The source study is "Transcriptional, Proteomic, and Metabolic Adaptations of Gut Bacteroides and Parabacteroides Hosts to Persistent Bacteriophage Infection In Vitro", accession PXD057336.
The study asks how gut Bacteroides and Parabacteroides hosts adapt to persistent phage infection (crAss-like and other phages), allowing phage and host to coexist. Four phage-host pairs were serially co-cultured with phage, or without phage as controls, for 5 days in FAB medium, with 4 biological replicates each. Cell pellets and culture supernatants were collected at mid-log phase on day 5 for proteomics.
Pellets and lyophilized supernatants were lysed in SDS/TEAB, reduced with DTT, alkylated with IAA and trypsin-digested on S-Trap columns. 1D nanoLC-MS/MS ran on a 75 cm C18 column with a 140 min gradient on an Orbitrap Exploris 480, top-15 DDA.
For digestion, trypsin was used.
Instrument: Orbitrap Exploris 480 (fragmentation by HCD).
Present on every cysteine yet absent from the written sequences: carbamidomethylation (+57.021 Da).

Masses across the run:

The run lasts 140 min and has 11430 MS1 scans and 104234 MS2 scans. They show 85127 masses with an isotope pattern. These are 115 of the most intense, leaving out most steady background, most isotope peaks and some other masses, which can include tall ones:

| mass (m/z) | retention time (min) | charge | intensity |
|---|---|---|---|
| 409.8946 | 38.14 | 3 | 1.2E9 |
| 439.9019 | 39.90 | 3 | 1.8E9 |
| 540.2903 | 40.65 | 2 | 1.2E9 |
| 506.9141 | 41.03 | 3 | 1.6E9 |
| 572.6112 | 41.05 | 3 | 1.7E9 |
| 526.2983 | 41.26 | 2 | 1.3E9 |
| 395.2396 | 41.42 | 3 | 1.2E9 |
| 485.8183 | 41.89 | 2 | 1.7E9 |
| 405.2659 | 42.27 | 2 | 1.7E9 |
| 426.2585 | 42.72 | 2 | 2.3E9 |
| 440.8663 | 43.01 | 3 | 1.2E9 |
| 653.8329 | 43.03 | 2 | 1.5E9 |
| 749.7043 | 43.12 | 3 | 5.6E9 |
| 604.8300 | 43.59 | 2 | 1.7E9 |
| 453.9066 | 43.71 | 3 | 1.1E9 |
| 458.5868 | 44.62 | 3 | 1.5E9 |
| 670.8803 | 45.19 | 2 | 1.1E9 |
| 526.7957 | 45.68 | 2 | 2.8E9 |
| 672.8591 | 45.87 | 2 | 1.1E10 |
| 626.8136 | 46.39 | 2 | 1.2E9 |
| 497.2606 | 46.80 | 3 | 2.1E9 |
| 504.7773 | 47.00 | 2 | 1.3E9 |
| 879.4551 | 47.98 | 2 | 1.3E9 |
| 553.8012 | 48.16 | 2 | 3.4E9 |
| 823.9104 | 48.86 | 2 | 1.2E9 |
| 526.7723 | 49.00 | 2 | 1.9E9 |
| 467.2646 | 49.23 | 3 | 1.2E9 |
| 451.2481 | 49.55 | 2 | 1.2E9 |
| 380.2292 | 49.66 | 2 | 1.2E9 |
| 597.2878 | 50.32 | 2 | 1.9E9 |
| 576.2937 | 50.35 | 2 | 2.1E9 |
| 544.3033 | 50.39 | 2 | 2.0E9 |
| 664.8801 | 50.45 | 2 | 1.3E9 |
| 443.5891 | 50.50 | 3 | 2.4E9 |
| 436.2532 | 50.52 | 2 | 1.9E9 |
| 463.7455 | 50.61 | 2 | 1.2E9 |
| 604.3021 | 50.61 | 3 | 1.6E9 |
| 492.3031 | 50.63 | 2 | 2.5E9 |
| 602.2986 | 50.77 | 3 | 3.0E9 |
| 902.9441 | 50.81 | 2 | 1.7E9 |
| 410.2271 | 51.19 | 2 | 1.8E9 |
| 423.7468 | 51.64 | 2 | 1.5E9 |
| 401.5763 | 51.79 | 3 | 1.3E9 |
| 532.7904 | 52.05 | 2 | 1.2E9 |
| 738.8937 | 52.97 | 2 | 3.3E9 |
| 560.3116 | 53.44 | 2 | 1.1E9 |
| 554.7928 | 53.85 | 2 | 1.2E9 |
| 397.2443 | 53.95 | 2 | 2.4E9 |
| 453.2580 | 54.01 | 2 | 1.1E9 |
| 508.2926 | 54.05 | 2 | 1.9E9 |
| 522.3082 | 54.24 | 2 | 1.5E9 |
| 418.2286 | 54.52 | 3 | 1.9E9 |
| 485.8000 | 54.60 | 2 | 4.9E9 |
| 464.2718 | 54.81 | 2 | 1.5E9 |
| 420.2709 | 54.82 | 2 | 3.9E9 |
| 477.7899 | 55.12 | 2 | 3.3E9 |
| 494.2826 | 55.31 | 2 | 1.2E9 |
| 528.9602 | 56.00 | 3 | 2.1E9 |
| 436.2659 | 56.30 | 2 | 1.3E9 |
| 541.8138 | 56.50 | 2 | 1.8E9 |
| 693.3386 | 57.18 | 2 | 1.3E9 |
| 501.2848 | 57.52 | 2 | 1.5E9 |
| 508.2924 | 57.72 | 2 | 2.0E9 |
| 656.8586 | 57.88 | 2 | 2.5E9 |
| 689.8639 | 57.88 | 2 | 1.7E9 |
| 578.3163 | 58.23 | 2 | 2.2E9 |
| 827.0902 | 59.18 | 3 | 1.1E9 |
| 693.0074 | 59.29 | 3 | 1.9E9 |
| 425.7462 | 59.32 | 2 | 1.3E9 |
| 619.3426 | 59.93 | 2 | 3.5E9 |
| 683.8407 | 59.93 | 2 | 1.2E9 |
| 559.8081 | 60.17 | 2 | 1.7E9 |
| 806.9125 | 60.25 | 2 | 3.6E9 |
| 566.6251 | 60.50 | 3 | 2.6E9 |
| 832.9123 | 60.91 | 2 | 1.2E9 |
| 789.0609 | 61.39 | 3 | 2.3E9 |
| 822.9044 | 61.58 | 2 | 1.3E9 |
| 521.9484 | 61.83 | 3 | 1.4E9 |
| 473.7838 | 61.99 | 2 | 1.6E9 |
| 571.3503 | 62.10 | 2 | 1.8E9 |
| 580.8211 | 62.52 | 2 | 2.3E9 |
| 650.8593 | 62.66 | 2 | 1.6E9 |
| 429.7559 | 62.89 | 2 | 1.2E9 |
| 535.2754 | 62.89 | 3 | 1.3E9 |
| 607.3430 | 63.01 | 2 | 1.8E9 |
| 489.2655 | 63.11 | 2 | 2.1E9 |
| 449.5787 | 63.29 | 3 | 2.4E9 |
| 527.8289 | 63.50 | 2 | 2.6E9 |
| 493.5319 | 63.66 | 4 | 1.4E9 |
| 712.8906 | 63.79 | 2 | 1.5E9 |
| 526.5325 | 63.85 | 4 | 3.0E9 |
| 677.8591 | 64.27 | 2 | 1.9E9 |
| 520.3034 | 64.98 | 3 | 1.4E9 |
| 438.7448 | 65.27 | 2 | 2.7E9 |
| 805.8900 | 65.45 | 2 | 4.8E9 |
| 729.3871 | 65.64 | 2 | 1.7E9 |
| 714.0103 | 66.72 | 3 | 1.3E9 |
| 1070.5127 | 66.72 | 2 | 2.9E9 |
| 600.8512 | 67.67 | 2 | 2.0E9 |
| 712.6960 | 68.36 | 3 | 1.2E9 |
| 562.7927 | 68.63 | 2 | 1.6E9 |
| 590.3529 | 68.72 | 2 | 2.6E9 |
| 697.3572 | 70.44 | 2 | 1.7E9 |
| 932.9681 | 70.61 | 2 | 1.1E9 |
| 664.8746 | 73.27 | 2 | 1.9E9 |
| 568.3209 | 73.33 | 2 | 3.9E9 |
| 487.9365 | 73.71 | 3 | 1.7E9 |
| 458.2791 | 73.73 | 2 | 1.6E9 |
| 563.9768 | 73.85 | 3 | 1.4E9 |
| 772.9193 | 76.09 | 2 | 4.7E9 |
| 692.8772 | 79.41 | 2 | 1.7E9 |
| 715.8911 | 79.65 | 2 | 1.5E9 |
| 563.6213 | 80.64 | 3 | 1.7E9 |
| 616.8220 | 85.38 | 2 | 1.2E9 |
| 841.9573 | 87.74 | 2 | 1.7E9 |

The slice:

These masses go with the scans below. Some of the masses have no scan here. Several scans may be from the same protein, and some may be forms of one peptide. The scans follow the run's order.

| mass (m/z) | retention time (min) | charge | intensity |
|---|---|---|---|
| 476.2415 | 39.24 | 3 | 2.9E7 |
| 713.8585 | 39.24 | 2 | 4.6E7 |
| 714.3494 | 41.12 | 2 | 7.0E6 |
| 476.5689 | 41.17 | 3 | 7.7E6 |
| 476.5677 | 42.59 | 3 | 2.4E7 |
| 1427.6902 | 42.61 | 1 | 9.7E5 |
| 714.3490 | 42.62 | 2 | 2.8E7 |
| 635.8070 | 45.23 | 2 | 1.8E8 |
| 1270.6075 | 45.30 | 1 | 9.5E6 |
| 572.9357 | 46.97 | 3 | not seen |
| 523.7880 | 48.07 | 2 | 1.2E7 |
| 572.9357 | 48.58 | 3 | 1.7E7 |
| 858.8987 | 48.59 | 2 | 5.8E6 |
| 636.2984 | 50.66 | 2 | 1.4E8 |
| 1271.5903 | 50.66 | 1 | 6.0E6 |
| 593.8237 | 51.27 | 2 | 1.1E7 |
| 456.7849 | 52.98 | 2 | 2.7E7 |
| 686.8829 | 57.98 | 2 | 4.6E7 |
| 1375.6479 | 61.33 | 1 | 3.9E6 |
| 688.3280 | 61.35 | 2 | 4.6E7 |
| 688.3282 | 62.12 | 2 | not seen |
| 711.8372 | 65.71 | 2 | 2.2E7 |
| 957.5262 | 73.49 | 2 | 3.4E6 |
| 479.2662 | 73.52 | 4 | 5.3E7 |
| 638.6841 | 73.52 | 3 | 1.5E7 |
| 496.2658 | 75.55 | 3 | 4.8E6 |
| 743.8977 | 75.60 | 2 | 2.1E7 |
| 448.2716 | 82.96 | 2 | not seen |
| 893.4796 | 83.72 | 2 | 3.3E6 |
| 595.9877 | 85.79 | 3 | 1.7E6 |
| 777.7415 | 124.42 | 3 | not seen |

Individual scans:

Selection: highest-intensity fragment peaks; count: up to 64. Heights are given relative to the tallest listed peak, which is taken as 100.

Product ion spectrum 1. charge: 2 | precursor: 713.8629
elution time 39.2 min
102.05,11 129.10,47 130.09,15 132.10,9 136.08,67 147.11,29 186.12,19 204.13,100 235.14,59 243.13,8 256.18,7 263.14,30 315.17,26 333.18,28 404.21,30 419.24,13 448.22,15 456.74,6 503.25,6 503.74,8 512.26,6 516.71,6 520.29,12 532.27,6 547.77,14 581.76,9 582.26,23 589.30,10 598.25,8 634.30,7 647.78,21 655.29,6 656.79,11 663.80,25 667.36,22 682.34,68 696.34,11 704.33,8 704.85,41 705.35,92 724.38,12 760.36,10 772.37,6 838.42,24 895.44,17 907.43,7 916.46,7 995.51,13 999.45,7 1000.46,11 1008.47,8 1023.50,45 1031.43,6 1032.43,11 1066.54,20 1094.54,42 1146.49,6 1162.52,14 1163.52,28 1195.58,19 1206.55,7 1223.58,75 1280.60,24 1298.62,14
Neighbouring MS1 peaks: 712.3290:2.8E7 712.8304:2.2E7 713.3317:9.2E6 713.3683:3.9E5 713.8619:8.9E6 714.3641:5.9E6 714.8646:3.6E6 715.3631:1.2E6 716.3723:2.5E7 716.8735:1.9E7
Sequence: RVYTFGNGQAEGK
Reliability: fairly high
Source protein: Pyruvate, phosphate dikinase (DWX27_00465, A0A412PJ88, Bacteroides intestinalis)
Peak labels: 204.13 y2+; 705.35 prec-NH3++; 1223.58 b11+; 136.08 Y immonium; 235.14 int(VY-CO); 129.10 y1-H2O+; 1023.50 b9+; 1094.54 b10+; 704.85 prec-H2O++; 263.14 int(VY); 404.21 y4+; 147.11 y1+; 333.18 y3+; 315.17 y3-H2O+; 838.42 b7+; 1280.60 b12+; 667.36 b5+; 1066.54 a10+; 1195.58 a11+; 186.12 y2-H2O+; 895.44 b8+; 448.22 b8++; 130.09 y1-NH3+; 547.77 b10++; 995.51 a9+; 419.24 b3+; 520.29 b4+; 724.38 b6+; 102.05 E immonium; 760.36 y8+; 1008.47 y10+; 503.74 b9-NH3++; 907.43 y9+; 1206.55 b11-NH3+; 256.18 b2+; 532.27 y5+; 512.26 b9++; 503.25 b9-H2O++

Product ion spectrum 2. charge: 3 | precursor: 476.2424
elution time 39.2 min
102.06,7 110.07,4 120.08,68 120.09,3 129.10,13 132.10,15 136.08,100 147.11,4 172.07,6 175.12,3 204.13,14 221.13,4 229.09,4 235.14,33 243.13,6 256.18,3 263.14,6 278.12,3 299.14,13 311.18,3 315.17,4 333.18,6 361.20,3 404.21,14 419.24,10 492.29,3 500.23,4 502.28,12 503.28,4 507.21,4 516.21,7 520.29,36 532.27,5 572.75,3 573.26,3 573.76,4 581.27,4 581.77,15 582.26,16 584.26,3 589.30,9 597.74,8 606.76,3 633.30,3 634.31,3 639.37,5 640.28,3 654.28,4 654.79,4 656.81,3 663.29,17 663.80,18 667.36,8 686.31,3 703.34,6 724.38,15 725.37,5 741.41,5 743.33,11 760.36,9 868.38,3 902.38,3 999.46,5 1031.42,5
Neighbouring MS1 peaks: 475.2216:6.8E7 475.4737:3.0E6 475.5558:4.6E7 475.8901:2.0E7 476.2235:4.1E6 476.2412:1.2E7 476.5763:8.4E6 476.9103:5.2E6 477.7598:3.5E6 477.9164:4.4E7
The same neutral mass as scan 1, in a different charge state and at about the same time. Recurring here: that scan's b5+, b6+, y1+, y2+, y3+, y4+, y5+ and y8+.
Sequence: RVYTFGNGQAEGK
Reliability: high
Source protein: Pyruvate, phosphate dikinase (DWX27_00465, A0A412PJ88, Bacteroides intestinalis)
Peak labels: 136.08 Y immonium; 120.08 b2-NH3++; 520.29 b4+; 235.14 int(VY-CO); 724.38 b6+; 404.21 y4+; 204.13 y2+; 129.10 y1-H2O+; 502.28 b4-H2O+; 743.33 y8-NH3+; 419.24 b3+; 760.36 y8+; 589.30 y6+; 667.36 b5+; 102.06 E immonium; 333.18 y3+; 703.34 y7+; 172.07 int(GN); 263.14 int(VY); 532.27 y5+; 639.37 a5+; 229.09 int(GNG); 315.17 y3-H2O+; 147.11 y1+; 256.18 b2+; 492.29 a4+; 686.31 y7-NH3+

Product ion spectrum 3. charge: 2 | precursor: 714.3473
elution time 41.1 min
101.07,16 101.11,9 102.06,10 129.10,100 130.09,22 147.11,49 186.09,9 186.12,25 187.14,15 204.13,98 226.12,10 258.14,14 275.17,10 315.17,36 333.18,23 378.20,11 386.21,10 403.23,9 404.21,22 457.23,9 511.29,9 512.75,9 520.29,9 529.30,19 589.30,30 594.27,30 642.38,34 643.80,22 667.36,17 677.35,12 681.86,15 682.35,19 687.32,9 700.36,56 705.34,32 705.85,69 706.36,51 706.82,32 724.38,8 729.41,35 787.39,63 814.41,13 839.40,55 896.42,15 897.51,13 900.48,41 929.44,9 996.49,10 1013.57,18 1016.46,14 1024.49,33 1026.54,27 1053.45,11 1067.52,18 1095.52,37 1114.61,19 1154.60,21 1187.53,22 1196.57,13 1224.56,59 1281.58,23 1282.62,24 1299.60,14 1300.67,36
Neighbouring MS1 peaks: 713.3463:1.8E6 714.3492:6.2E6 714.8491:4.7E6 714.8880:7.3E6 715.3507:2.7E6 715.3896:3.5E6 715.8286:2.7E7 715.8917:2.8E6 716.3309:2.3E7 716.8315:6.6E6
Compared with scan 1, this peptide measures about 0.97 Da heavier. Recurring here: that scan's b4+, b5+, b6+, y1+, y2+, y3+ and y4+. Shifted by that mass, divided by the ion's charge: scan 1's b7+ to 839.40, b8+ to 896.42, b9+ to 1024.49, b9++ to 512.75, b10+ to 1095.52.
Sequence: RVYTFGN(+0.98)GQAEGK
Reliability: high
Source protein: Pyruvate, phosphate dikinase (DWX27_00465, A0A412PJ88, Bacteroides intestinalis)
Peak labels: 129.10 y1-H2O+; 204.13 y2+; 1224.56 b11+; 839.40 b7+; 706.36 b6-H2O+; 147.11 y1+; 1095.52 b10+; 315.17 y3-H2O+; 1024.49 b9+; 705.34 prec-H2O++; 589.30 y6+; 186.12 y2-H2O+; 1281.58 b12+; 333.18 y3+; 404.21 y4+; 130.09 y1-NH3+; 1067.52 a10+; 667.36 b5+; 101.07 Q immonium; 896.42 b8+; 1196.57 a11+; 102.06 E immonium; 386.21 y4-H2O+; 996.49 a9+; 512.75 b9++; 520.29 b4+; 101.11 K immonium; 186.09 int(GQ); 724.38 b6+

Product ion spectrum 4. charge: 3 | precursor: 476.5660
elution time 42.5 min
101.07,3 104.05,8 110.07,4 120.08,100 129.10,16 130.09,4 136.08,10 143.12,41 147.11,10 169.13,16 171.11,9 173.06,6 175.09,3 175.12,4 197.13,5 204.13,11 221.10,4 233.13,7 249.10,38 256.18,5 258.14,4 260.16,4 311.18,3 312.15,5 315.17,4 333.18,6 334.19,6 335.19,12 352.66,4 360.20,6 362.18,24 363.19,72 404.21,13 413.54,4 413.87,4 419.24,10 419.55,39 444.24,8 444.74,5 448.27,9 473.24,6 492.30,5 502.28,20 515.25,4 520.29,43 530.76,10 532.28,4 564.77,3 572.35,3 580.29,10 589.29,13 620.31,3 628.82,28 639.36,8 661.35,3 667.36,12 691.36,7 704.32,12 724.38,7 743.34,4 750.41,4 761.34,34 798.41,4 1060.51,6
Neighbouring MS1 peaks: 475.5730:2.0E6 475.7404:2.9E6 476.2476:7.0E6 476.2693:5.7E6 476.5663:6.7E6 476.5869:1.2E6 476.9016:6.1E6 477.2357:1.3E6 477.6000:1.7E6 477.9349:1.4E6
Same neutral mass as scan 3, in a different charge state. Shared peaks include that scan's b4+, b5+, b6+, y1+, y2+, y3+, y4+ and y6+.
Sequence: RVYTFGN(+0.98)GQAEGK
Reliability: high
Source protein: Pyruvate, phosphate dikinase (DWX27_00465, A0A412PJ88, Bacteroides intestinalis)
Peak labels: 120.08 b2-NH3++; 520.29 b4+; 761.34 y8+; 502.28 b4-H2O+; 129.10 y1-H2O+; 589.29 y6+; 404.21 y4+; 704.32 y7+; 667.36 b5+; 204.13 y2+; 419.24 b3+; 136.08 Y immonium; 147.11 y1+; 639.36 a5+; 724.38 b6+; 333.18 y3+; 173.06 int(GN(+0.98)); 256.18 b2+; 315.17 y3-H2O+; 352.66 y7++; 743.34 y8-H2O+; 515.25 y5-NH3+; 130.09 y1-NH3+; 101.07 Q immonium

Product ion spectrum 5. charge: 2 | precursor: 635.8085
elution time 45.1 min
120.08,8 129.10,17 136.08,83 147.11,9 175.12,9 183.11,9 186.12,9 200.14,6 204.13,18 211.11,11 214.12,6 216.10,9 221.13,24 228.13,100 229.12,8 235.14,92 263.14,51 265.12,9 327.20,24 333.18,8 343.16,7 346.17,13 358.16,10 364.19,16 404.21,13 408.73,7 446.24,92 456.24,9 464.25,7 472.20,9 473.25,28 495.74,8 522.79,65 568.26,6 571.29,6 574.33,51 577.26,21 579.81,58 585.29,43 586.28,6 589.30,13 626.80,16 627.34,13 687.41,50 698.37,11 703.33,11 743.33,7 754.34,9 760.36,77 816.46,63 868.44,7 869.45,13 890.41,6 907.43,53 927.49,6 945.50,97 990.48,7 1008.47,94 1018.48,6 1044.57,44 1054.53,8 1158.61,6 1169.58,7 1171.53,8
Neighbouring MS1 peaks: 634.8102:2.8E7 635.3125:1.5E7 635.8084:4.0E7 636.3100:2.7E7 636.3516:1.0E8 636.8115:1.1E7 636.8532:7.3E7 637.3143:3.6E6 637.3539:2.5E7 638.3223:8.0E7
Relative to scan 2, this peptide measures about 156.10 Da lighter. Recurring here: scan 2's y1+, y2+, y3+, y4+, y6+, y7+ and y8+. Moved by the same mass: scan 2's b3+ to 263.14 (b2+ here), b4+ to 364.19 (b3+ here).
Sequence: VYTFGNGQAEGK
Reliability: high
Source protein: Pyruvate, phosphate dikinase (DWX27_00465, A0A412PJ88, Bacteroides intestinalis)
Peak labels: 1008.47 y10+; 235.14 a2+; 136.08 Y immonium; 760.36 y8+; 907.43 y9+; 263.14 b2+; 577.26 y11-H2O++; 204.13 y2+; 129.10 y1-H2O+; 626.80 prec-H2O++; 364.19 b3+; 346.17 b3-H2O+; 589.30 y6+; 404.21 y4+; 703.33 y7+; 186.12 y2-H2O+; 147.11 y1+; 333.18 y3+; 120.08 F immonium; 495.74 y10-H2O++; 1171.53 y11+; 743.33 y8-NH3+; 890.41 y9-NH3+; 586.28 y11++
Likely co-fragmented peptide: LNVEEIKPSSR, charge 2, m/z 636.35; its peaks: 175.12 y1+; 228.13 b2+; 327.20 b3+; 446.24 y4+; 456.24 b4+; 574.33 y5+; 585.29 b5+; 687.41 y6+; 698.37 b6+; 816.46 y7+; 945.50 y8+; 1044.57 y9+; 1158.61 y10+

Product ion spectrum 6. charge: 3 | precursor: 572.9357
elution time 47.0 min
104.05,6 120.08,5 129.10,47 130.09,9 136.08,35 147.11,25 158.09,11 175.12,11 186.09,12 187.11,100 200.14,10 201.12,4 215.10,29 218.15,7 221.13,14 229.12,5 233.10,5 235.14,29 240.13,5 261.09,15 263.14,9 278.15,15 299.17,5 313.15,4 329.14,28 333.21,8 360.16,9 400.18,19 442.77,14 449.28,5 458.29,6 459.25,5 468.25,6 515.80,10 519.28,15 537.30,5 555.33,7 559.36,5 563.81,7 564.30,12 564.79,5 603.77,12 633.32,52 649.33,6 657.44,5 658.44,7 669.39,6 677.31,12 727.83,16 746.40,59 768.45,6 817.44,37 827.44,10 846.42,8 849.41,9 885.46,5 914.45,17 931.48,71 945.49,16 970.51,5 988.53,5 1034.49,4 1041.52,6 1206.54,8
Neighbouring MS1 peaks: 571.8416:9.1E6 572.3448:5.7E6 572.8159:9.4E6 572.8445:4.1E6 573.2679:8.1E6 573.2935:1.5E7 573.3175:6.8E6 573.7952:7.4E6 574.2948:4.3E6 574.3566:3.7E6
Against scan 5, the neutral mass is about 446.18 Da heavier. The peaks in common include that scan's b2+ and y1+. Moved by the same mass: that scan's y8+ to 1206.54 (y12+ here).
Sequence: VYTFGN(+0.98)GQAEGKADMK
Reliability: fairly high
Source protein: Pyruvate, phosphate dikinase (DWX27_00465, A0A412PJ88, Bacteroides intestinalis)
Peak labels: 129.10 y1-H2O+; 136.08 Y immonium; 235.14 a2+; 329.14 int(QAE); 147.11 y1+; 727.83 y14++; 278.15 y2+; 677.31 y13++; 603.77 y12++; 849.41 y8+; 263.14 b2+; 130.09 y1-NH3+; 1206.54 y12+; 104.05 M immonium; 649.33 y6+; 120.08 F immonium; 1034.49 y10+

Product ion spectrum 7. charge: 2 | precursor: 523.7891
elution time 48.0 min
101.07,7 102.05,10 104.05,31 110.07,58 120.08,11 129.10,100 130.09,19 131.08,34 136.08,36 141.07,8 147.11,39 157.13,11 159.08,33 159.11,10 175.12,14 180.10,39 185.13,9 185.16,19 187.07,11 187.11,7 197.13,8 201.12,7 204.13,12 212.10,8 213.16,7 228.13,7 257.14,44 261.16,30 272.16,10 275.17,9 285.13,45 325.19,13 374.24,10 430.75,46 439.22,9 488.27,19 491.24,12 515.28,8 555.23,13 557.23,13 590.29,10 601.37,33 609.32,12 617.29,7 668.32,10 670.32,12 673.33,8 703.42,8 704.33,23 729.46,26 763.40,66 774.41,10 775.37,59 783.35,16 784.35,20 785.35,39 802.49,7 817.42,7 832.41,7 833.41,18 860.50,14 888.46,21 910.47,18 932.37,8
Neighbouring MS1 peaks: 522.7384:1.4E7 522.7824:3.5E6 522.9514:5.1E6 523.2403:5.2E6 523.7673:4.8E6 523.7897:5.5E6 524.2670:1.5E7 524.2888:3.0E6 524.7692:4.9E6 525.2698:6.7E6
Sequence: ADMKNLLGGK
Reliability: high
Source protein: Pyruvate, phosphate dikinase (DWX27_00465, A0A412PJ88, Bacteroides intestinalis)
Peak labels: 129.10 y1-H2O+; 430.75 y8++; 147.11 y1+; 159.08 a2+; 601.37 y6+; 104.05 M immonium; 261.16 y3+; 729.46 y7+; 130.09 y1-NH3+; 488.27 y9++; 860.50 y8+; 204.13 y2+; 187.07 b2+; 374.24 y4+; 515.28 prec-NH3++; 673.33 b6+; 187.11 y2-NH3+; 228.13 int(LGG)
Likely co-fragmented peptide: SAIANWEQK, charge 2, m/z 523.77; its peaks: 272.16 b3+; 275.17 y2+; 590.29 y4+; 704.33 y5+; 775.37 y6+; 888.46 y7+

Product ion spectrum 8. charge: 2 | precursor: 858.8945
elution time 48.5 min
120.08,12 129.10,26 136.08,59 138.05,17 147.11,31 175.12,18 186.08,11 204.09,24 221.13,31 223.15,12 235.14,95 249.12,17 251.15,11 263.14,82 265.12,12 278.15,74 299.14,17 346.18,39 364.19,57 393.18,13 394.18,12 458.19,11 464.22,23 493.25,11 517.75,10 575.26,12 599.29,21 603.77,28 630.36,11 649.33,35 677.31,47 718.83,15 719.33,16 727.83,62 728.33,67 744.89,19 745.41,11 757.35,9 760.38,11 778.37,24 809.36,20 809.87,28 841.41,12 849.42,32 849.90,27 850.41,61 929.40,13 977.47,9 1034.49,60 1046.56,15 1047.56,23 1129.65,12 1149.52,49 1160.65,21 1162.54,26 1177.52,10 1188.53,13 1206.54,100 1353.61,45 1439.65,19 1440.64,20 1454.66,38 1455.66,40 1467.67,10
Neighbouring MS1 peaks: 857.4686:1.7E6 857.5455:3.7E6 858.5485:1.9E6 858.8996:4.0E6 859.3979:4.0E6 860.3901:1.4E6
The same neutral mass as scan 6, at another charge, but 2 min later. The peaks in common include that scan's y2+, y6+, y8+, y10+, y12+, y12++, y13++ and y14++.
Sequence: VYTFGN(+0.98)GQAEGKADMK
Reliability: high
Source protein: Pyruvate, phosphate dikinase (DWX27_00465, A0A412PJ88, Bacteroides intestinalis)
Peak labels: 1206.54 y12+; 235.14 a2+; 263.14 b2+; 278.15 y2+; 728.33 y14++ isotope; 727.83 y14++; 1034.49 y10+; 136.08 Y immonium; 364.19 b3+; 1149.52 y11+; 677.31 y13++; 1353.61 y13+; 1455.66 y14+ isotope; 346.18 b3-H2O+; 1454.66 y14+; 649.33 y6+; 849.42 y8+; 221.13 int(TF-CO); 147.11 y1+; 809.87 y15++ isotope; 603.77 y12++; 129.10 y1-H2O+; 778.37 y7+; 464.22 y4+; 809.36 y15++; 1440.64 b14+ isotope; 1439.65 b14+; 249.12 int(TF); 719.33 y14-H2O++ isotope; 718.83 y14-H2O++; 393.18 y3+; 1188.53 y12-H2O+; 575.26 y11++; 120.08 F immonium; 265.12 int(YT); 493.25 b4-H2O+; 517.75 y10++; 977.47 y9+

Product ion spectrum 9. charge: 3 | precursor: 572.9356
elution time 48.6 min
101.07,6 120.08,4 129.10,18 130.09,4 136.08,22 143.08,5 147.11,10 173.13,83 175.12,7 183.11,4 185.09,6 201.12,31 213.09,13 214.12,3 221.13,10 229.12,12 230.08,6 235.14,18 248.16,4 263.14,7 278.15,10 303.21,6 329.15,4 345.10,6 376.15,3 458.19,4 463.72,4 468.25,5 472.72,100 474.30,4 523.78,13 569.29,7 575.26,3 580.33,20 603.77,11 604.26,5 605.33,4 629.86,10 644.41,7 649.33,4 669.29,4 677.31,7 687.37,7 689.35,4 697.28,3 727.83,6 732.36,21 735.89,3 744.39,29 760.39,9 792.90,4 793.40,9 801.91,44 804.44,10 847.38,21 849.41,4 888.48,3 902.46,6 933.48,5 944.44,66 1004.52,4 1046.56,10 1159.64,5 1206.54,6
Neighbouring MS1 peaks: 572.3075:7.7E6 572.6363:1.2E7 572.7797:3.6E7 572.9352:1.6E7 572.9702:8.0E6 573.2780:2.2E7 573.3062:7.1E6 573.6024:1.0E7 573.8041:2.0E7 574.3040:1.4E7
The same precursor as scan 6, but 2 min later. The peaks in common include that scan's y1+, y2+, y6+, y8+, y12+, y12++, y13++ and y14++.
Sequence: VYTFGN(+0.98)GQAEGKADMK
Reliability: fairly high
Source protein: Pyruvate, phosphate dikinase (DWX27_00465, A0A412PJ88, Bacteroides intestinalis)
Peak labels: 136.08 Y immonium; 129.10 y1-H2O+; 235.14 a2+; 603.77 y12++; 278.15 y2+; 147.11 y1+; 677.31 y13++; 263.14 b2+; 101.07 Q immonium; 727.83 y14++; 1206.54 y12+; 849.41 y8+; 649.33 y6+; 120.08 F immonium; 130.09 y1-NH3+; 575.26 y11++; 376.15 y3-NH3+

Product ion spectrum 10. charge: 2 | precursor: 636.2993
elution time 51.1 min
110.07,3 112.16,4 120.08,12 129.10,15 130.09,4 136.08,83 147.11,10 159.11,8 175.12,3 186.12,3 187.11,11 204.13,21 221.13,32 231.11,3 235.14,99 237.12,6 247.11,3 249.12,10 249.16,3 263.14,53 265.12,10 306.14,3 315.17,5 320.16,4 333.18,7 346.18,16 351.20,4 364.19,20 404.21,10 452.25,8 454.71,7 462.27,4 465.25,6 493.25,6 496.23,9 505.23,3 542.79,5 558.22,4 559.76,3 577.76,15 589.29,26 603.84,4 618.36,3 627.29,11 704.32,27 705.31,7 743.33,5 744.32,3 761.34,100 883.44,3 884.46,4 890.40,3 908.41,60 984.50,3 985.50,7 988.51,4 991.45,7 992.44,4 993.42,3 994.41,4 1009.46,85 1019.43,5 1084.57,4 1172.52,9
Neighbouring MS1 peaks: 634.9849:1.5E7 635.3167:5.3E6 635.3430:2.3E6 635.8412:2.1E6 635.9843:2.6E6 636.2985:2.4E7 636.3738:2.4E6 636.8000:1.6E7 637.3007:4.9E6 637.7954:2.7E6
Relative to scan 5, the neutral mass is about 0.98 Da heavier. Shared peaks include that scan's b2+, b3+, y1+, y2+, y3+, y4+ and y6+. Shifted by that mass: scan 5's y7+ to 704.32, y8+ to 761.34, y9+ to 908.41, y10+ to 1009.46, y11+ to 1172.52.
Sequence: VYTFGN(+0.98)GQAEGK
Reliability: high
Source protein: Pyruvate, phosphate dikinase (DWX27_00465, A0A412PJ88, Bacteroides intestinalis)
Peak labels: 761.34 y8+; 235.14 a2+; 1009.46 y10+; 136.08 Y immonium; 908.41 y9+; 263.14 b2+; 221.13 int(TF-CO); 704.32 y7+; 589.29 y6+; 204.13 y2+; 364.19 b3+; 346.18 b3-H2O+; 577.76 y11-H2O++; 129.10 y1-H2O+; 120.08 F immonium; 627.29 prec-H2O++; 187.11 y2-NH3+; 404.21 y4+; 265.12 int(YT); 147.11 y1+; 249.12 int(TF); 1172.52 y11+; 496.23 y10-H2O++; 333.18 y3+; 991.45 y10-H2O+; 454.71 y9++; 237.12 int(YT-CO); 493.25 b4-H2O+; 743.33 y8-H2O+; 315.17 y3-H2O+; 992.44 y10-NH3+; 130.09 y1-NH3+; 231.11 int(TF-H2O); 247.11 int(YT-H2O); 186.12 y2-H2O+; 505.23 y10++; 744.32 y8-NH3+; 890.40 y9-H2O+; 306.14 int(TFG)

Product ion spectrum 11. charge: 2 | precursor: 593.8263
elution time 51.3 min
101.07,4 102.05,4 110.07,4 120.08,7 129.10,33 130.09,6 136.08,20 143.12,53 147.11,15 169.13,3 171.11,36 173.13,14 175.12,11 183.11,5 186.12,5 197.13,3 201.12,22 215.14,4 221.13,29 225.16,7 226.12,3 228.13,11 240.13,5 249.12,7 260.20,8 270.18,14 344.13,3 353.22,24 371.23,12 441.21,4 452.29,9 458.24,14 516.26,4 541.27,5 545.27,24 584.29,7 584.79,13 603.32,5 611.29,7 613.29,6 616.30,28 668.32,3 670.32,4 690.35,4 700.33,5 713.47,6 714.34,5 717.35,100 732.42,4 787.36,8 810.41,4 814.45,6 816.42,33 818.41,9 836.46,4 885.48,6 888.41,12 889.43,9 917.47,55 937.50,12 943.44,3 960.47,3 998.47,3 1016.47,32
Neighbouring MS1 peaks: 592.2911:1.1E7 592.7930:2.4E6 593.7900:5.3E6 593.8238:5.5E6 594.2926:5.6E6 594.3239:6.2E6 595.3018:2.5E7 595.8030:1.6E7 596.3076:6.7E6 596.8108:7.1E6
Sequence: GLVTVTASPGER
Reliability: high
Source protein: D-alanyl-D-alanine carboxypeptidase (dac, A0A6N2WT38, Bacteroides intestinalis)
Peak labels: 717.35 y7+; 917.47 y9+; 143.12 a2+; 171.11 b2+; 816.42 y8+; 616.30 y6+; 353.22 b4-H2O+; 545.27 y5+; 201.12 int(VT); 270.18 b3+; 173.13 int(VT-CO); 458.24 y4+; 371.23 b4+; 175.12 y1+; 452.29 b5-H2O+; 183.11 int(VT-H2O); 700.33 y7-NH3+; 441.21 y4-NH3+; 102.05 E immonium
Likely co-fragmented peptide: AVGATSFDQYK, charge 2, m/z 593.79; its peaks: 147.11 y1+; 228.13 b3+; 787.36 y6+; 888.41 y7+; 1016.47 y9+

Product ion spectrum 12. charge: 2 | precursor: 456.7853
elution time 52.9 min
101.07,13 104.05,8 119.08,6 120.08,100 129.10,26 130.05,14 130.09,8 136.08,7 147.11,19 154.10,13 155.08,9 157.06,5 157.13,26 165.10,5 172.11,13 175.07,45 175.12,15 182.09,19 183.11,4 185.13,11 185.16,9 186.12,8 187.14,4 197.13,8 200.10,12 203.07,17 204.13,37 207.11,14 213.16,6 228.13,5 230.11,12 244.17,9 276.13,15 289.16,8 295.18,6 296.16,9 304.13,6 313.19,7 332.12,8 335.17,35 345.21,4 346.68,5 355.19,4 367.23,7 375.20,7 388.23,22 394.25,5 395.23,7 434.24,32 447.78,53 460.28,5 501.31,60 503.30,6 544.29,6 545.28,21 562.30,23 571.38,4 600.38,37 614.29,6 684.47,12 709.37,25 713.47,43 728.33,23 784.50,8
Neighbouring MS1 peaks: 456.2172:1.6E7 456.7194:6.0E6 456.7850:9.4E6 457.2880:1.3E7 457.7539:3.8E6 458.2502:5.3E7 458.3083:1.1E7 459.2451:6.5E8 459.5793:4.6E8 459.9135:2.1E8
Sequence: QALVLVNR
Reliability: high
Source protein: UDP-N-acetylenolpyruvoylglucosamine reductase (murB, A0AB37MEC6, Bacteroides intestinalis)
Peak labels: 501.31 y4+; 447.78 prec-H2O++; 713.47 y6+; 600.38 y5+; 388.23 y3+; 182.09 b2-H2O+; 175.12 y1+; 172.11 a2+; 101.07 a1+; 200.10 b2+; 296.16 b3-NH3+; 289.16 y2+; 784.50 y7+; 313.19 b3+; 395.23 b4-NH3+; 295.18 b3-H2O+; 394.25 b4-H2O+
Likely co-fragmented peptide: DSFQVMGK, charge 2, m/z 456.22; its peaks: 147.11 y1+; 203.07 b2+; 204.13 y2+; 335.17 y3+; 434.24 y4+; 562.30 y5+; 709.37 y6+

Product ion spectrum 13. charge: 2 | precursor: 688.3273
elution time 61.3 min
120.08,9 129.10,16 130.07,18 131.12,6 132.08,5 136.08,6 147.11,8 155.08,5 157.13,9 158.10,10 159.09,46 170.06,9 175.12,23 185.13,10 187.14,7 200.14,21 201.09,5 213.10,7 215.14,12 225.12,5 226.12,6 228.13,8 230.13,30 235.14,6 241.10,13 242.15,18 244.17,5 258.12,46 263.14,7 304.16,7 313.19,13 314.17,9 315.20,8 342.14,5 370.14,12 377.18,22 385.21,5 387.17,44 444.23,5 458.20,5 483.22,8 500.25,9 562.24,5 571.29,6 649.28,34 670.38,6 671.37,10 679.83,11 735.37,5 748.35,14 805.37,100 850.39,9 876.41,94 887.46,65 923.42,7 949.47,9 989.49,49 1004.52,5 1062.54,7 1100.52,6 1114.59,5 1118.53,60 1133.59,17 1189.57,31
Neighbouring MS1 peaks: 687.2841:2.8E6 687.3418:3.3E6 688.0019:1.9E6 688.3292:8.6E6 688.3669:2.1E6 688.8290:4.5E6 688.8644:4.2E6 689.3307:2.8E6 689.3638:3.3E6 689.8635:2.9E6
Sequence: WAELAGVSEEER
Reliability: high
Source protein: Pyruvate, phosphate dikinase (DWX27_00465, A0A412PJ88, Bacteroides intestinalis)
Peak labels: 805.37 y7+; 876.41 y8+; 1118.53 y10+; 989.49 y9+; 159.09 W immonium; 258.12 b2+; 387.17 b3+; 649.28 y5+; 1189.57 y11+; 230.13 a2+; 175.12 y1+; 748.35 y6+; 185.13 int(LA); 157.13 int(LA-CO); 500.25 b4+; 314.17 int(AEL); 228.13 int(AGV); 304.16 y2+; 1100.52 y10-H2O+; 571.29 b5+; 201.09 int(AE); 385.21 int(AELA); 562.24 y4+
Likely co-fragmented peptide: IQALVDAGEYPAK, charge 2, m/z 687.87; its peaks: 147.11 y1+; 242.15 b2+; 313.19 b3+; 315.20 y3+; 735.37 y7+; 850.39 y8+; 949.47 y9+; 1062.54 y10+; 1133.59 y11+

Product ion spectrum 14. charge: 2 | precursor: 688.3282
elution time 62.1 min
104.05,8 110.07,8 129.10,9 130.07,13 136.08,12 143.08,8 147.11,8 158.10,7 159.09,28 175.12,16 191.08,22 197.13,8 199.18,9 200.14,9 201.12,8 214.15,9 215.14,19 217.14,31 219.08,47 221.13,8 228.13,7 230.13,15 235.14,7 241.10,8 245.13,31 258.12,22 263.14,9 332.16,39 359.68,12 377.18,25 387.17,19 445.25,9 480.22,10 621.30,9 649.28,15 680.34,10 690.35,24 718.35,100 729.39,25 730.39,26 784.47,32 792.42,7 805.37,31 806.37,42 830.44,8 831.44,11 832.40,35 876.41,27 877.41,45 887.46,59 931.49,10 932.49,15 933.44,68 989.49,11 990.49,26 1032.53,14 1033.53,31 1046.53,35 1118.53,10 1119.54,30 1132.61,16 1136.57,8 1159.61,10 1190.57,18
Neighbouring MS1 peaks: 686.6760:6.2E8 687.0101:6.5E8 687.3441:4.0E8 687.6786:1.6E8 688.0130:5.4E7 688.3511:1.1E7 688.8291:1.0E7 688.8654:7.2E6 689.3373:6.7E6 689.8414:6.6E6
The same precursor as scan 13. The peaks in common include that scan's b2+, b3+, y1+, y5+, y7+, y8+, y9+ and y10+.
Sequence: WAELAGVSEEER
Reliability: fairly high
Source protein: Pyruvate, phosphate dikinase (DWX27_00465, A0A412PJ88, Bacteroides intestinalis)
Peak labels: 805.37 y7+; 159.09 W immonium; 876.41 y8+; 258.12 b2+; 387.17 b3+; 175.12 y1+; 230.13 a2+; 649.28 y5+; 989.49 y9+; 1118.53 y10+
Likely co-fragmented peptide: MLVTTTPTIEGGR, charge 2, m/z 688.36; its peaks: 245.13 b2+; 445.25 b4+; 729.39 y7+; 830.44 y8+; 931.49 y9+; 1032.53 y10+

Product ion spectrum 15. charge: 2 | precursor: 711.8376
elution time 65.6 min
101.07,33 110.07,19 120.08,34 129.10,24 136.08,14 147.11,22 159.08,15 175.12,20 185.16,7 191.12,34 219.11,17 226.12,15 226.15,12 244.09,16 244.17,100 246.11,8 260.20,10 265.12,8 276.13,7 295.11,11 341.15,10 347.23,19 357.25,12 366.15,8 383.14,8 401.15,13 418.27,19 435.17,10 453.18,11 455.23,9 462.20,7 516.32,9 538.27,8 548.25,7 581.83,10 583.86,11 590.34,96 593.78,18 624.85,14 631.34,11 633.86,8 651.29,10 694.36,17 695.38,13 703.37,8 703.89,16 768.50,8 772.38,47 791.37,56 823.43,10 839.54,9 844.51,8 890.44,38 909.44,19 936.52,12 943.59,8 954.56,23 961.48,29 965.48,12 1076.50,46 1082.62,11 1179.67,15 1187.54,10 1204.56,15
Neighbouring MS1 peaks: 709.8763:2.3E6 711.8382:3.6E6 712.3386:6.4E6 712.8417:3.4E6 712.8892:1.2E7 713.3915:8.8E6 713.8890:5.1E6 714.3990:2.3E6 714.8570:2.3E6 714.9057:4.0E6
Sequence: AFQDAVCDEVIR
Reliability: high
Source protein: D-alanyl-D-alanine carboxypeptidase (dac, A0A6N2WT38, Bacteroides intestinalis)
Peak labels: 791.37 y6+; 1076.50 y9+; 890.44 y7+; 191.12 a2+; 120.08 F immonium; 101.07 Q immonium; 961.48 y8+; 175.12 y1+; 593.78 y10-H2O++; 219.11 b2+; 1204.56 y10+; 631.34 y5+; 1187.54 y10-NH3+; 516.32 y4+; 462.20 b4+

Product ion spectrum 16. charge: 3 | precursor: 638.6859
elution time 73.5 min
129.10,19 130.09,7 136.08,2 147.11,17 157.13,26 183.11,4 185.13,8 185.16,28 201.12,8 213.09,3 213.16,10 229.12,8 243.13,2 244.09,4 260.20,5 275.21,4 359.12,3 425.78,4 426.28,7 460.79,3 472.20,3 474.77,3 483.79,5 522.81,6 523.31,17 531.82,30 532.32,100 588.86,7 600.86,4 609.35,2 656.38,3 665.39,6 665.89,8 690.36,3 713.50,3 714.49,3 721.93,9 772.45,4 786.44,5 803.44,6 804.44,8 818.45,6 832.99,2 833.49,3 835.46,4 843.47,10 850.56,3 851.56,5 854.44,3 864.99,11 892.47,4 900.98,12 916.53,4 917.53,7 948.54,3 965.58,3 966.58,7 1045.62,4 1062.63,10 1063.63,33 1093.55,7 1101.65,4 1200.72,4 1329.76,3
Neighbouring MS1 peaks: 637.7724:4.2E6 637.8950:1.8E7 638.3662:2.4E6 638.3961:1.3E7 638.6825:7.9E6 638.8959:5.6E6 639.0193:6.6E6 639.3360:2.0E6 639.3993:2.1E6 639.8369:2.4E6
Sequence: LDNELEVEDLKELVKK
Reliability: high
Source protein: Pyruvate, phosphate dikinase (DWX27_00465, A0A412PJ88, Bacteroides intestinalis)
Peak labels: 129.10 y1-H2O+; 147.11 y1+; 900.98 y15++; 843.47 y14++; 721.93 y12++; 229.12 b2+; 201.12 a2+; 665.89 y11++ isotope; 130.09 y1-NH3+; 665.39 y11++; 786.44 y13++; 1101.65 y9+; 1200.72 y10+; 892.47 y15-NH3++; 600.86 y10++; 275.21 y2+; 656.38 y11-H2O++; 1329.76 y11+; 472.20 b4+

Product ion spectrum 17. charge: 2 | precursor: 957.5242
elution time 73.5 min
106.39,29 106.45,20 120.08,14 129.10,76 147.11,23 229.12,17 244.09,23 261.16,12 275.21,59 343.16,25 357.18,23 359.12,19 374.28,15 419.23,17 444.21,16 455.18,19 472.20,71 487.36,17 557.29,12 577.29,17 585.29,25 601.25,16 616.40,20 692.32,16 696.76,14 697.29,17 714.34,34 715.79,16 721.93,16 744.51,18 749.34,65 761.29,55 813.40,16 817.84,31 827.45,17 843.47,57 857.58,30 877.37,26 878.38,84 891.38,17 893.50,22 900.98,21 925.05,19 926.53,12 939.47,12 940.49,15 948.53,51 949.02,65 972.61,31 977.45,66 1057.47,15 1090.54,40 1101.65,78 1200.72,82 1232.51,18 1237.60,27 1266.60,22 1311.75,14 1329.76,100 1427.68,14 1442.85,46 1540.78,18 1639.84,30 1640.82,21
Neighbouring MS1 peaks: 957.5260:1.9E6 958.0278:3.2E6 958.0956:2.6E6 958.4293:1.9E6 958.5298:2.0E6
The same neutral mass as scan 16, at another charge and at about the same time. Recurring here: that scan's y1+, y2+, y9+, y10+, y11+, y12++, y14++ and y15++.
Sequence: LDNELEVEDLKELVKK
Reliability: high
Source protein: Pyruvate, phosphate dikinase (DWX27_00465, A0A412PJ88, Bacteroides intestinalis)
Peak labels: 1329.76 y11+; 1200.72 y10+; 1101.65 y9+; 129.10 y1-H2O+; 472.20 b4+; 949.02 prec-NH3++; 275.21 y2+; 843.47 y14++; 948.53 prec-H2O++; 1442.85 y12+; 714.34 b6+; 972.61 y8+; 857.58 y7+; 1639.84 b14+; 585.29 b5+; 343.16 b3+; 147.11 y1+; 244.09 int(NE); 357.18 int(NEL); 900.98 y15++; 616.40 y5+; 359.12 int(DNE); 455.18 b4-NH3+; 1540.78 b13+; 744.51 y6+; 487.36 y4+; 229.12 b2+; 444.21 a4+; 721.93 y12++; 813.40 b7+; 1057.47 b9+; 374.28 y3+; 1427.68 b12+; 1311.75 y11-H2O+; 557.29 a5+
Likely co-fragmented peptide: LADCSSKDPEECELFLVEGDSAGGSAK, charge 3, m/z 957.76; its peaks: 419.23 y5+; 577.29 y7+; 692.32 y8+; 749.34 y9+; 877.37 b8+; 878.38 y10+; 977.45 y11+; 1090.54 y12+; 1232.51 b11+; 1237.60 y13+

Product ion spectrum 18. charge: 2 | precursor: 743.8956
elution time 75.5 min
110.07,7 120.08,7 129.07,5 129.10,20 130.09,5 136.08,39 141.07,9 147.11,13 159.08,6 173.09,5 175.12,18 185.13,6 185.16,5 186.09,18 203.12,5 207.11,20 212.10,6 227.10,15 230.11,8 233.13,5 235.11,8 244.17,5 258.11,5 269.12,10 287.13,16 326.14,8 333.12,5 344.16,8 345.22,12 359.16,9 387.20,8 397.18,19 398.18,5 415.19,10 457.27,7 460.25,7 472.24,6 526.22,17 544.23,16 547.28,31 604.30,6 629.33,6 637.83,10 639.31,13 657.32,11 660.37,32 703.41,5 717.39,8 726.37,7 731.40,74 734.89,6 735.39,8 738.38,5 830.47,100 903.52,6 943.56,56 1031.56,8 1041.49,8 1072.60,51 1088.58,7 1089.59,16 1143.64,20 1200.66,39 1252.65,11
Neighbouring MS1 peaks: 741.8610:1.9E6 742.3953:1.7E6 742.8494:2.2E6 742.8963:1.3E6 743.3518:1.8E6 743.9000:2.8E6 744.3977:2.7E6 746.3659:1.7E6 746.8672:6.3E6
Sequence: GGATGAEIVALSDAVR
Reliability: high
Source protein: UDP-N-acetylenolpyruvoylglucosamine reductase (murB, A0AB37MEC6, Bacteroides intestinalis)
Peak labels: 830.47 y8+; 731.40 y7+; 943.56 y9+; 1072.60 y10+; 1200.66 y12+; 660.37 y6+; 547.28 y5+; 1143.64 y11+; 397.18 b6-H2O+; 175.12 y1+; 186.09 b3+; 526.22 b7-H2O+; 287.13 b4+; 544.23 b7+; 639.31 b8-H2O+; 345.22 y3+; 657.32 b8+; 269.12 b4-H2O+; 415.19 b6+; 359.16 int(TGAE); 141.07 int(TG-H2O); 735.39 prec-H2O++ isotope; 387.20 a6+; 230.11 int(GAT); 344.16 b5+; 460.25 y4+; 629.33 a8+; 212.10 int(GAT-H2O); 159.08 int(TG); 734.89 prec-H2O++; 185.13 int(AL); 173.09 int(AT); 258.11 int(GAE); 738.38 b9-H2O+; 129.07 int(GA)

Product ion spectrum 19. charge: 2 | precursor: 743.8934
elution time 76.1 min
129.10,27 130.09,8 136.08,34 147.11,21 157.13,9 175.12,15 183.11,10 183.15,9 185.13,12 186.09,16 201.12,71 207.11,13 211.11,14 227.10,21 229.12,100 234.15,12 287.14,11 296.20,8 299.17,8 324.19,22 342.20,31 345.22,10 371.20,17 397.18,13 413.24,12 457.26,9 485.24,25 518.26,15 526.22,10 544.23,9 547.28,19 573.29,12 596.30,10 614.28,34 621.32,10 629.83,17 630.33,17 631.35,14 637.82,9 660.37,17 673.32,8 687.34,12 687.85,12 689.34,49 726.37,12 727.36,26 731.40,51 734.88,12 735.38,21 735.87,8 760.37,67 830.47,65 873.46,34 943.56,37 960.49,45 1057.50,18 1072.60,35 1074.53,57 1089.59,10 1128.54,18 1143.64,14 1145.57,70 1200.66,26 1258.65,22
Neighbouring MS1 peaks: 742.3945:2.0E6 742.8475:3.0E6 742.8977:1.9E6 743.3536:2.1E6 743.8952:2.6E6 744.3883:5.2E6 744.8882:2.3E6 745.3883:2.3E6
The same precursor as scan 18. Shared peaks include scan 18's y5+, y6+, y7+, y8+, y9+, y10+, y11+ and y12+.
Sequence: GGATGAEIVALSDAVR
Reliability: high
Source protein: UDP-N-acetylenolpyruvoylglucosamine reductase (murB, A0AB37MEC6, Bacteroides intestinalis)
Peak labels: 830.47 y8+; 731.40 y7+; 943.56 y9+; 1072.60 y10+; 342.20 int(EIV); 1200.66 y12+; 324.19 int(EIV-H2O); 735.38 prec-NH3++; 547.28 y5+; 660.37 y6+; 186.09 b3+; 175.12 y1+; 1143.64 y11+; 397.18 b6-H2O+; 413.24 int(AEIV); 287.14 b4+; 526.22 b7-H2O+; 345.22 y3+; 544.23 b7+

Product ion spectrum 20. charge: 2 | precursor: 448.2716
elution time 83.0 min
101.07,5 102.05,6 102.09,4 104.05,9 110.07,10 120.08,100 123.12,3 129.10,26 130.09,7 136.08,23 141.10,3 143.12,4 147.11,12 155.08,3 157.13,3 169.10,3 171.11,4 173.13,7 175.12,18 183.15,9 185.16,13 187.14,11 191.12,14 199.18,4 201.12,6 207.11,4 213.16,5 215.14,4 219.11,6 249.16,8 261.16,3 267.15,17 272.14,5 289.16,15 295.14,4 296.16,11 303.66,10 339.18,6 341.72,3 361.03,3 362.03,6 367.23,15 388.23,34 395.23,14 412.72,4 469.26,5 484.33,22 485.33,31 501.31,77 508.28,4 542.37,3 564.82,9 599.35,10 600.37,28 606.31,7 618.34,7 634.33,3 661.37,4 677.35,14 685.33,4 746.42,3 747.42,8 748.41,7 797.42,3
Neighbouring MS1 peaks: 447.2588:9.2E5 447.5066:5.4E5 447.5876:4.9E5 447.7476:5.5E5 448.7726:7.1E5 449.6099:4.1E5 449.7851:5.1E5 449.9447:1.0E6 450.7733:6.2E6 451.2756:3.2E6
Relative to scan 12, the neutral mass is about 17.03 Da lighter. Recurring here: that scan's y1+, y2+, y3+ and y4+. Shifted by that mass: scan 12's b3+ to 296.16.
Sequence: (-17.03)-QALVLVNR
Reliability: high
Source protein: UDP-N-acetylenolpyruvoylglucosamine reductase (murB, A0AB37MEC6, Bacteroides intestinalis)
Peak labels: 501.31 y4+; 388.23 y3+; 175.12 y1+; 367.23 a4+; 289.16 y2+; 395.23 b4+; 296.16 b3+; 272.14 y2-NH3+; 101.07 Q immonium; 155.08 a2+

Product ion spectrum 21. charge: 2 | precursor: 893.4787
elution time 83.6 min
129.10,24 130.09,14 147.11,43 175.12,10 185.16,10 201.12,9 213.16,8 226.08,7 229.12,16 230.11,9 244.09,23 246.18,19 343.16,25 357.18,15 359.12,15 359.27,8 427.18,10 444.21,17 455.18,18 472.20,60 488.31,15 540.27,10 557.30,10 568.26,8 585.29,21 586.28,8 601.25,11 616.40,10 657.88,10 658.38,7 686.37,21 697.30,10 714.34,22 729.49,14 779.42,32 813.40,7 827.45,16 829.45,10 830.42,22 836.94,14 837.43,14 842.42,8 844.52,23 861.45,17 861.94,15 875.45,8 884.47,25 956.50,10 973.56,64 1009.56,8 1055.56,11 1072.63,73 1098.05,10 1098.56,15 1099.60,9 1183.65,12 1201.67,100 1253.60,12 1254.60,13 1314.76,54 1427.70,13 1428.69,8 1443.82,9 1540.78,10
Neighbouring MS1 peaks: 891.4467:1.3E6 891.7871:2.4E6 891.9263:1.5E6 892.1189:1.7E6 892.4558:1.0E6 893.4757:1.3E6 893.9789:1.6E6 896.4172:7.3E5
Compared with scan 17, this peptide measures about 128.09 Da lighter. Recurring here: that scan's b3+, b4+, b5+, b6+, b7+, b12+, b13+ and y1+. Shifted by that mass: scan 17's y3+ to 246.18 (y2+ here), y4+ to 359.27 (y3+ here), y5+ to 488.31 (y4+ here), y6+ to 616.40 (y5+ here), y7+ to 729.49 (y6+ here).
Sequence: LDNELEVEDLKELVK
Reliability: high
Source protein: Pyruvate, phosphate dikinase (DWX27_00465, A0A412PJ88, Bacteroides intestinalis)
Peak labels: 1201.67 y10+; 1072.63 y9+; 973.56 y8+; 472.20 b4+; 1314.76 y11+; 147.11 y1+; 779.42 y13++; 343.16 b3+; 884.47 prec-H2O++; 129.10 y1-H2O+; 244.09 int(NE); 844.52 y7+; 714.34 b6+; 585.29 b5+; 246.18 y2+; 455.18 b4-NH3+; 444.21 a4+; 229.12 b2+; 488.31 y4+; 357.18 int(NEL); 359.12 int(DNE); 130.09 y1-NH3+; 729.49 y6+; 836.94 y14++; 1427.70 b12+; 1183.65 y10-H2O+; 185.16 int(LV-CO); 1540.78 b13+; 557.30 a5+; 697.30 b6-NH3+; 616.40 y5+; 657.88 y11++; 1443.82 y12+; 201.12 a2+; 568.26 b5-NH3+; 359.27 y3+; 213.16 int(LV); 813.40 b7+; 226.08 int(NE-H2O)

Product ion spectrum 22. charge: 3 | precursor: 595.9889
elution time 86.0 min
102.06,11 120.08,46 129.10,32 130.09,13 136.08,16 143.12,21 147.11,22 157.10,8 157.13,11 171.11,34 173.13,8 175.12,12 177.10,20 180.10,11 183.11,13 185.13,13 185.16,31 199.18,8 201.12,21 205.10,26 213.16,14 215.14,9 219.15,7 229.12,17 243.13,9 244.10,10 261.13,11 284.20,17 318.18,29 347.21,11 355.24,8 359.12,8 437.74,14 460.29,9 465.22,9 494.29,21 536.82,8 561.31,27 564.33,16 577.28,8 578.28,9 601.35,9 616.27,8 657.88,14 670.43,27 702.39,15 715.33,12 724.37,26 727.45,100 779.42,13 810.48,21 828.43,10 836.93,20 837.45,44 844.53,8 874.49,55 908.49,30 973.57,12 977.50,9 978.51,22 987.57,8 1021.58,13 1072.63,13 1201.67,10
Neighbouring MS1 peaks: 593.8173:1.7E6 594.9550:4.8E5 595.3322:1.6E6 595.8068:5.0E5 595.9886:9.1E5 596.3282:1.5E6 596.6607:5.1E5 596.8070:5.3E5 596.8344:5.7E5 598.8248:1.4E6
Same neutral mass as scan 21, in a different charge state, but 2 min later. The peaks in common include scan 21's y1+, y7+, y8+, y9+, y10+, y11++, y13++ and y14++.
Sequence: LDNELEVEDLKELVK
Reliability: high
Source protein: Pyruvate, phosphate dikinase (DWX27_00465, A0A412PJ88, Bacteroides intestinalis)
Peak labels: 129.10 y1-H2O+; 147.11 y1+; 201.12 a2+; 836.93 y14++; 229.12 b2+; 657.88 y11++; 1072.63 y9+; 130.09 y1-NH3+; 779.42 y13++; 973.57 y8+; 102.06 E immonium; 1201.67 y10+; 828.43 y14-NH3++; 601.35 y10++; 536.82 y9++; 844.53 y7+
Likely co-fragmented peptide: GFIM(+15.99)GPILATR, charge 2, m/z 596.33; its peaks: 175.12 y1+; 205.10 b2+; 318.18 b3+; 347.21 y3+; 460.29 y4+; 465.22 b4+; 670.43 y6+; 727.45 y7+; 874.49 y8+; 987.57 y9+

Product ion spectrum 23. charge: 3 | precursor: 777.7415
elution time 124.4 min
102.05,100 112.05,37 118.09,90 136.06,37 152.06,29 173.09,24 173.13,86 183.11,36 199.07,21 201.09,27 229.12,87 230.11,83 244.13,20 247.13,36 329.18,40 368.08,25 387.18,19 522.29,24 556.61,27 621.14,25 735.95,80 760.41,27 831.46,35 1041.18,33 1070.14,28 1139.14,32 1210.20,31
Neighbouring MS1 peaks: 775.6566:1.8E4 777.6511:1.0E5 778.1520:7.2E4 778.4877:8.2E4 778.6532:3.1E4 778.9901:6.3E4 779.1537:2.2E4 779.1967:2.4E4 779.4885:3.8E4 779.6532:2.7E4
Sequence: no reliable match

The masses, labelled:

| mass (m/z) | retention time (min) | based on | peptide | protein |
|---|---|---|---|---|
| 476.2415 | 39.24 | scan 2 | RVYTFGNGQAEGK | Pyruvate, phosphate dikinase (A0A412PJ88) |
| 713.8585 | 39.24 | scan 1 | RVYTFGNGQAEGK | Pyruvate, phosphate dikinase (A0A412PJ88) |
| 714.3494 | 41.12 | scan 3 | RVYTFGN(+0.98)GQAEGK | Pyruvate, phosphate dikinase (A0A412PJ88) |
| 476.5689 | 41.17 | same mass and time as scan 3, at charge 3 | RVYTFGN(+0.98)GQAEGK | Pyruvate, phosphate dikinase (A0A412PJ88) |
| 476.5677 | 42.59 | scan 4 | RVYTFGN(+0.98)GQAEGK | Pyruvate, phosphate dikinase (A0A412PJ88) |
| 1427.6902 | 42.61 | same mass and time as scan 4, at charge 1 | RVYTFGN(+0.98)GQAEGK | Pyruvate, phosphate dikinase (A0A412PJ88) |
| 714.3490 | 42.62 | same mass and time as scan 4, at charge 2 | RVYTFGN(+0.98)GQAEGK | Pyruvate, phosphate dikinase (A0A412PJ88) |
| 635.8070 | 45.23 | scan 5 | VYTFGNGQAEGK | Pyruvate, phosphate dikinase (A0A412PJ88) |
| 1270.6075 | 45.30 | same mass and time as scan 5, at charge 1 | VYTFGNGQAEGK | Pyruvate, phosphate dikinase (A0A412PJ88) |
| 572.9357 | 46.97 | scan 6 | VYTFGN(+0.98)GQAEGKADMK | Pyruvate, phosphate dikinase (A0A412PJ88) |
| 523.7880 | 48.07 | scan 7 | ADMKNLLGGK | Pyruvate, phosphate dikinase (A0A412PJ88) |
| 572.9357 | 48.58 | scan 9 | VYTFGN(+0.98)GQAEGKADMK | Pyruvate, phosphate dikinase (A0A412PJ88) |
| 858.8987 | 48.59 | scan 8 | VYTFGN(+0.98)GQAEGKADMK | Pyruvate, phosphate dikinase (A0A412PJ88) |
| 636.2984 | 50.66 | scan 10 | VYTFGN(+0.98)GQAEGK | Pyruvate, phosphate dikinase (A0A412PJ88) |
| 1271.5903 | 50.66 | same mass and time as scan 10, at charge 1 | VYTFGN(+0.98)GQAEGK | Pyruvate, phosphate dikinase (A0A412PJ88) |
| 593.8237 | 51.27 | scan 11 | GLVTVTASPGER | dac |
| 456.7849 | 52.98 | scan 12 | QALVLVNR | murB |
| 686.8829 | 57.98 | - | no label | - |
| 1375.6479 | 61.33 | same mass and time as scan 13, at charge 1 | WAELAGVSEEER | Pyruvate, phosphate dikinase (A0A412PJ88) |
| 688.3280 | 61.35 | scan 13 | WAELAGVSEEER | Pyruvate, phosphate dikinase (A0A412PJ88) |
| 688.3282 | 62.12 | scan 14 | WAELAGVSEEER | Pyruvate, phosphate dikinase (A0A412PJ88) |
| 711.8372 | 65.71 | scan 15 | AFQDAVCDEVIR | dac |
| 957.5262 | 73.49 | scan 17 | LDNELEVEDLKELVKK | Pyruvate, phosphate dikinase (A0A412PJ88) |
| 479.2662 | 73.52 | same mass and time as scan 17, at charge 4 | LDNELEVEDLKELVKK | Pyruvate, phosphate dikinase (A0A412PJ88) |
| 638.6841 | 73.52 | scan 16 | LDNELEVEDLKELVKK | Pyruvate, phosphate dikinase (A0A412PJ88) |
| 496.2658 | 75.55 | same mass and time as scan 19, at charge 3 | GGATGAEIVALSDAVR | murB |
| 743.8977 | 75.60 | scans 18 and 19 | GGATGAEIVALSDAVR | murB |
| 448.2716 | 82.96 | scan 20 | (-17.03)-QALVLVNR | murB |
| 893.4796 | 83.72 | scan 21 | LDNELEVEDLKELVK | Pyruvate, phosphate dikinase (A0A412PJ88) |
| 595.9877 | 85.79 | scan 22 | LDNELEVEDLKELVK | Pyruvate, phosphate dikinase (A0A412PJ88) |
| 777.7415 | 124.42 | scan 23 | no label | - |

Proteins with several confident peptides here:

- Scans 1, 2, 3, 4, 5, 6, 7, 8, 9, 10, 13, 14, 16, 17, 21 and 22: 7 peptides of Pyruvate, phosphate dikinase (DWX27_00465, A0A412PJ88, Bacteroides intestinalis). These scans cover residues 5-27, 179-194 and 310-321 of its 908 residues.
- Scans 11 and 15: 2 peptides of D-alanyl-D-alanine carboxypeptidase (dac, A0A6N2WT38, Bacteroides intestinalis). These scans cover residues 183-194 and 462-473 of its 475 residues.
- Scans 12, 18, 19 and 20: 2 peptides of UDP-N-acetylenolpyruvoylglucosamine reductase (murB, A0AB37MEC6, Bacteroides intestinalis). These scans cover residues 285-308 of its 326 residues.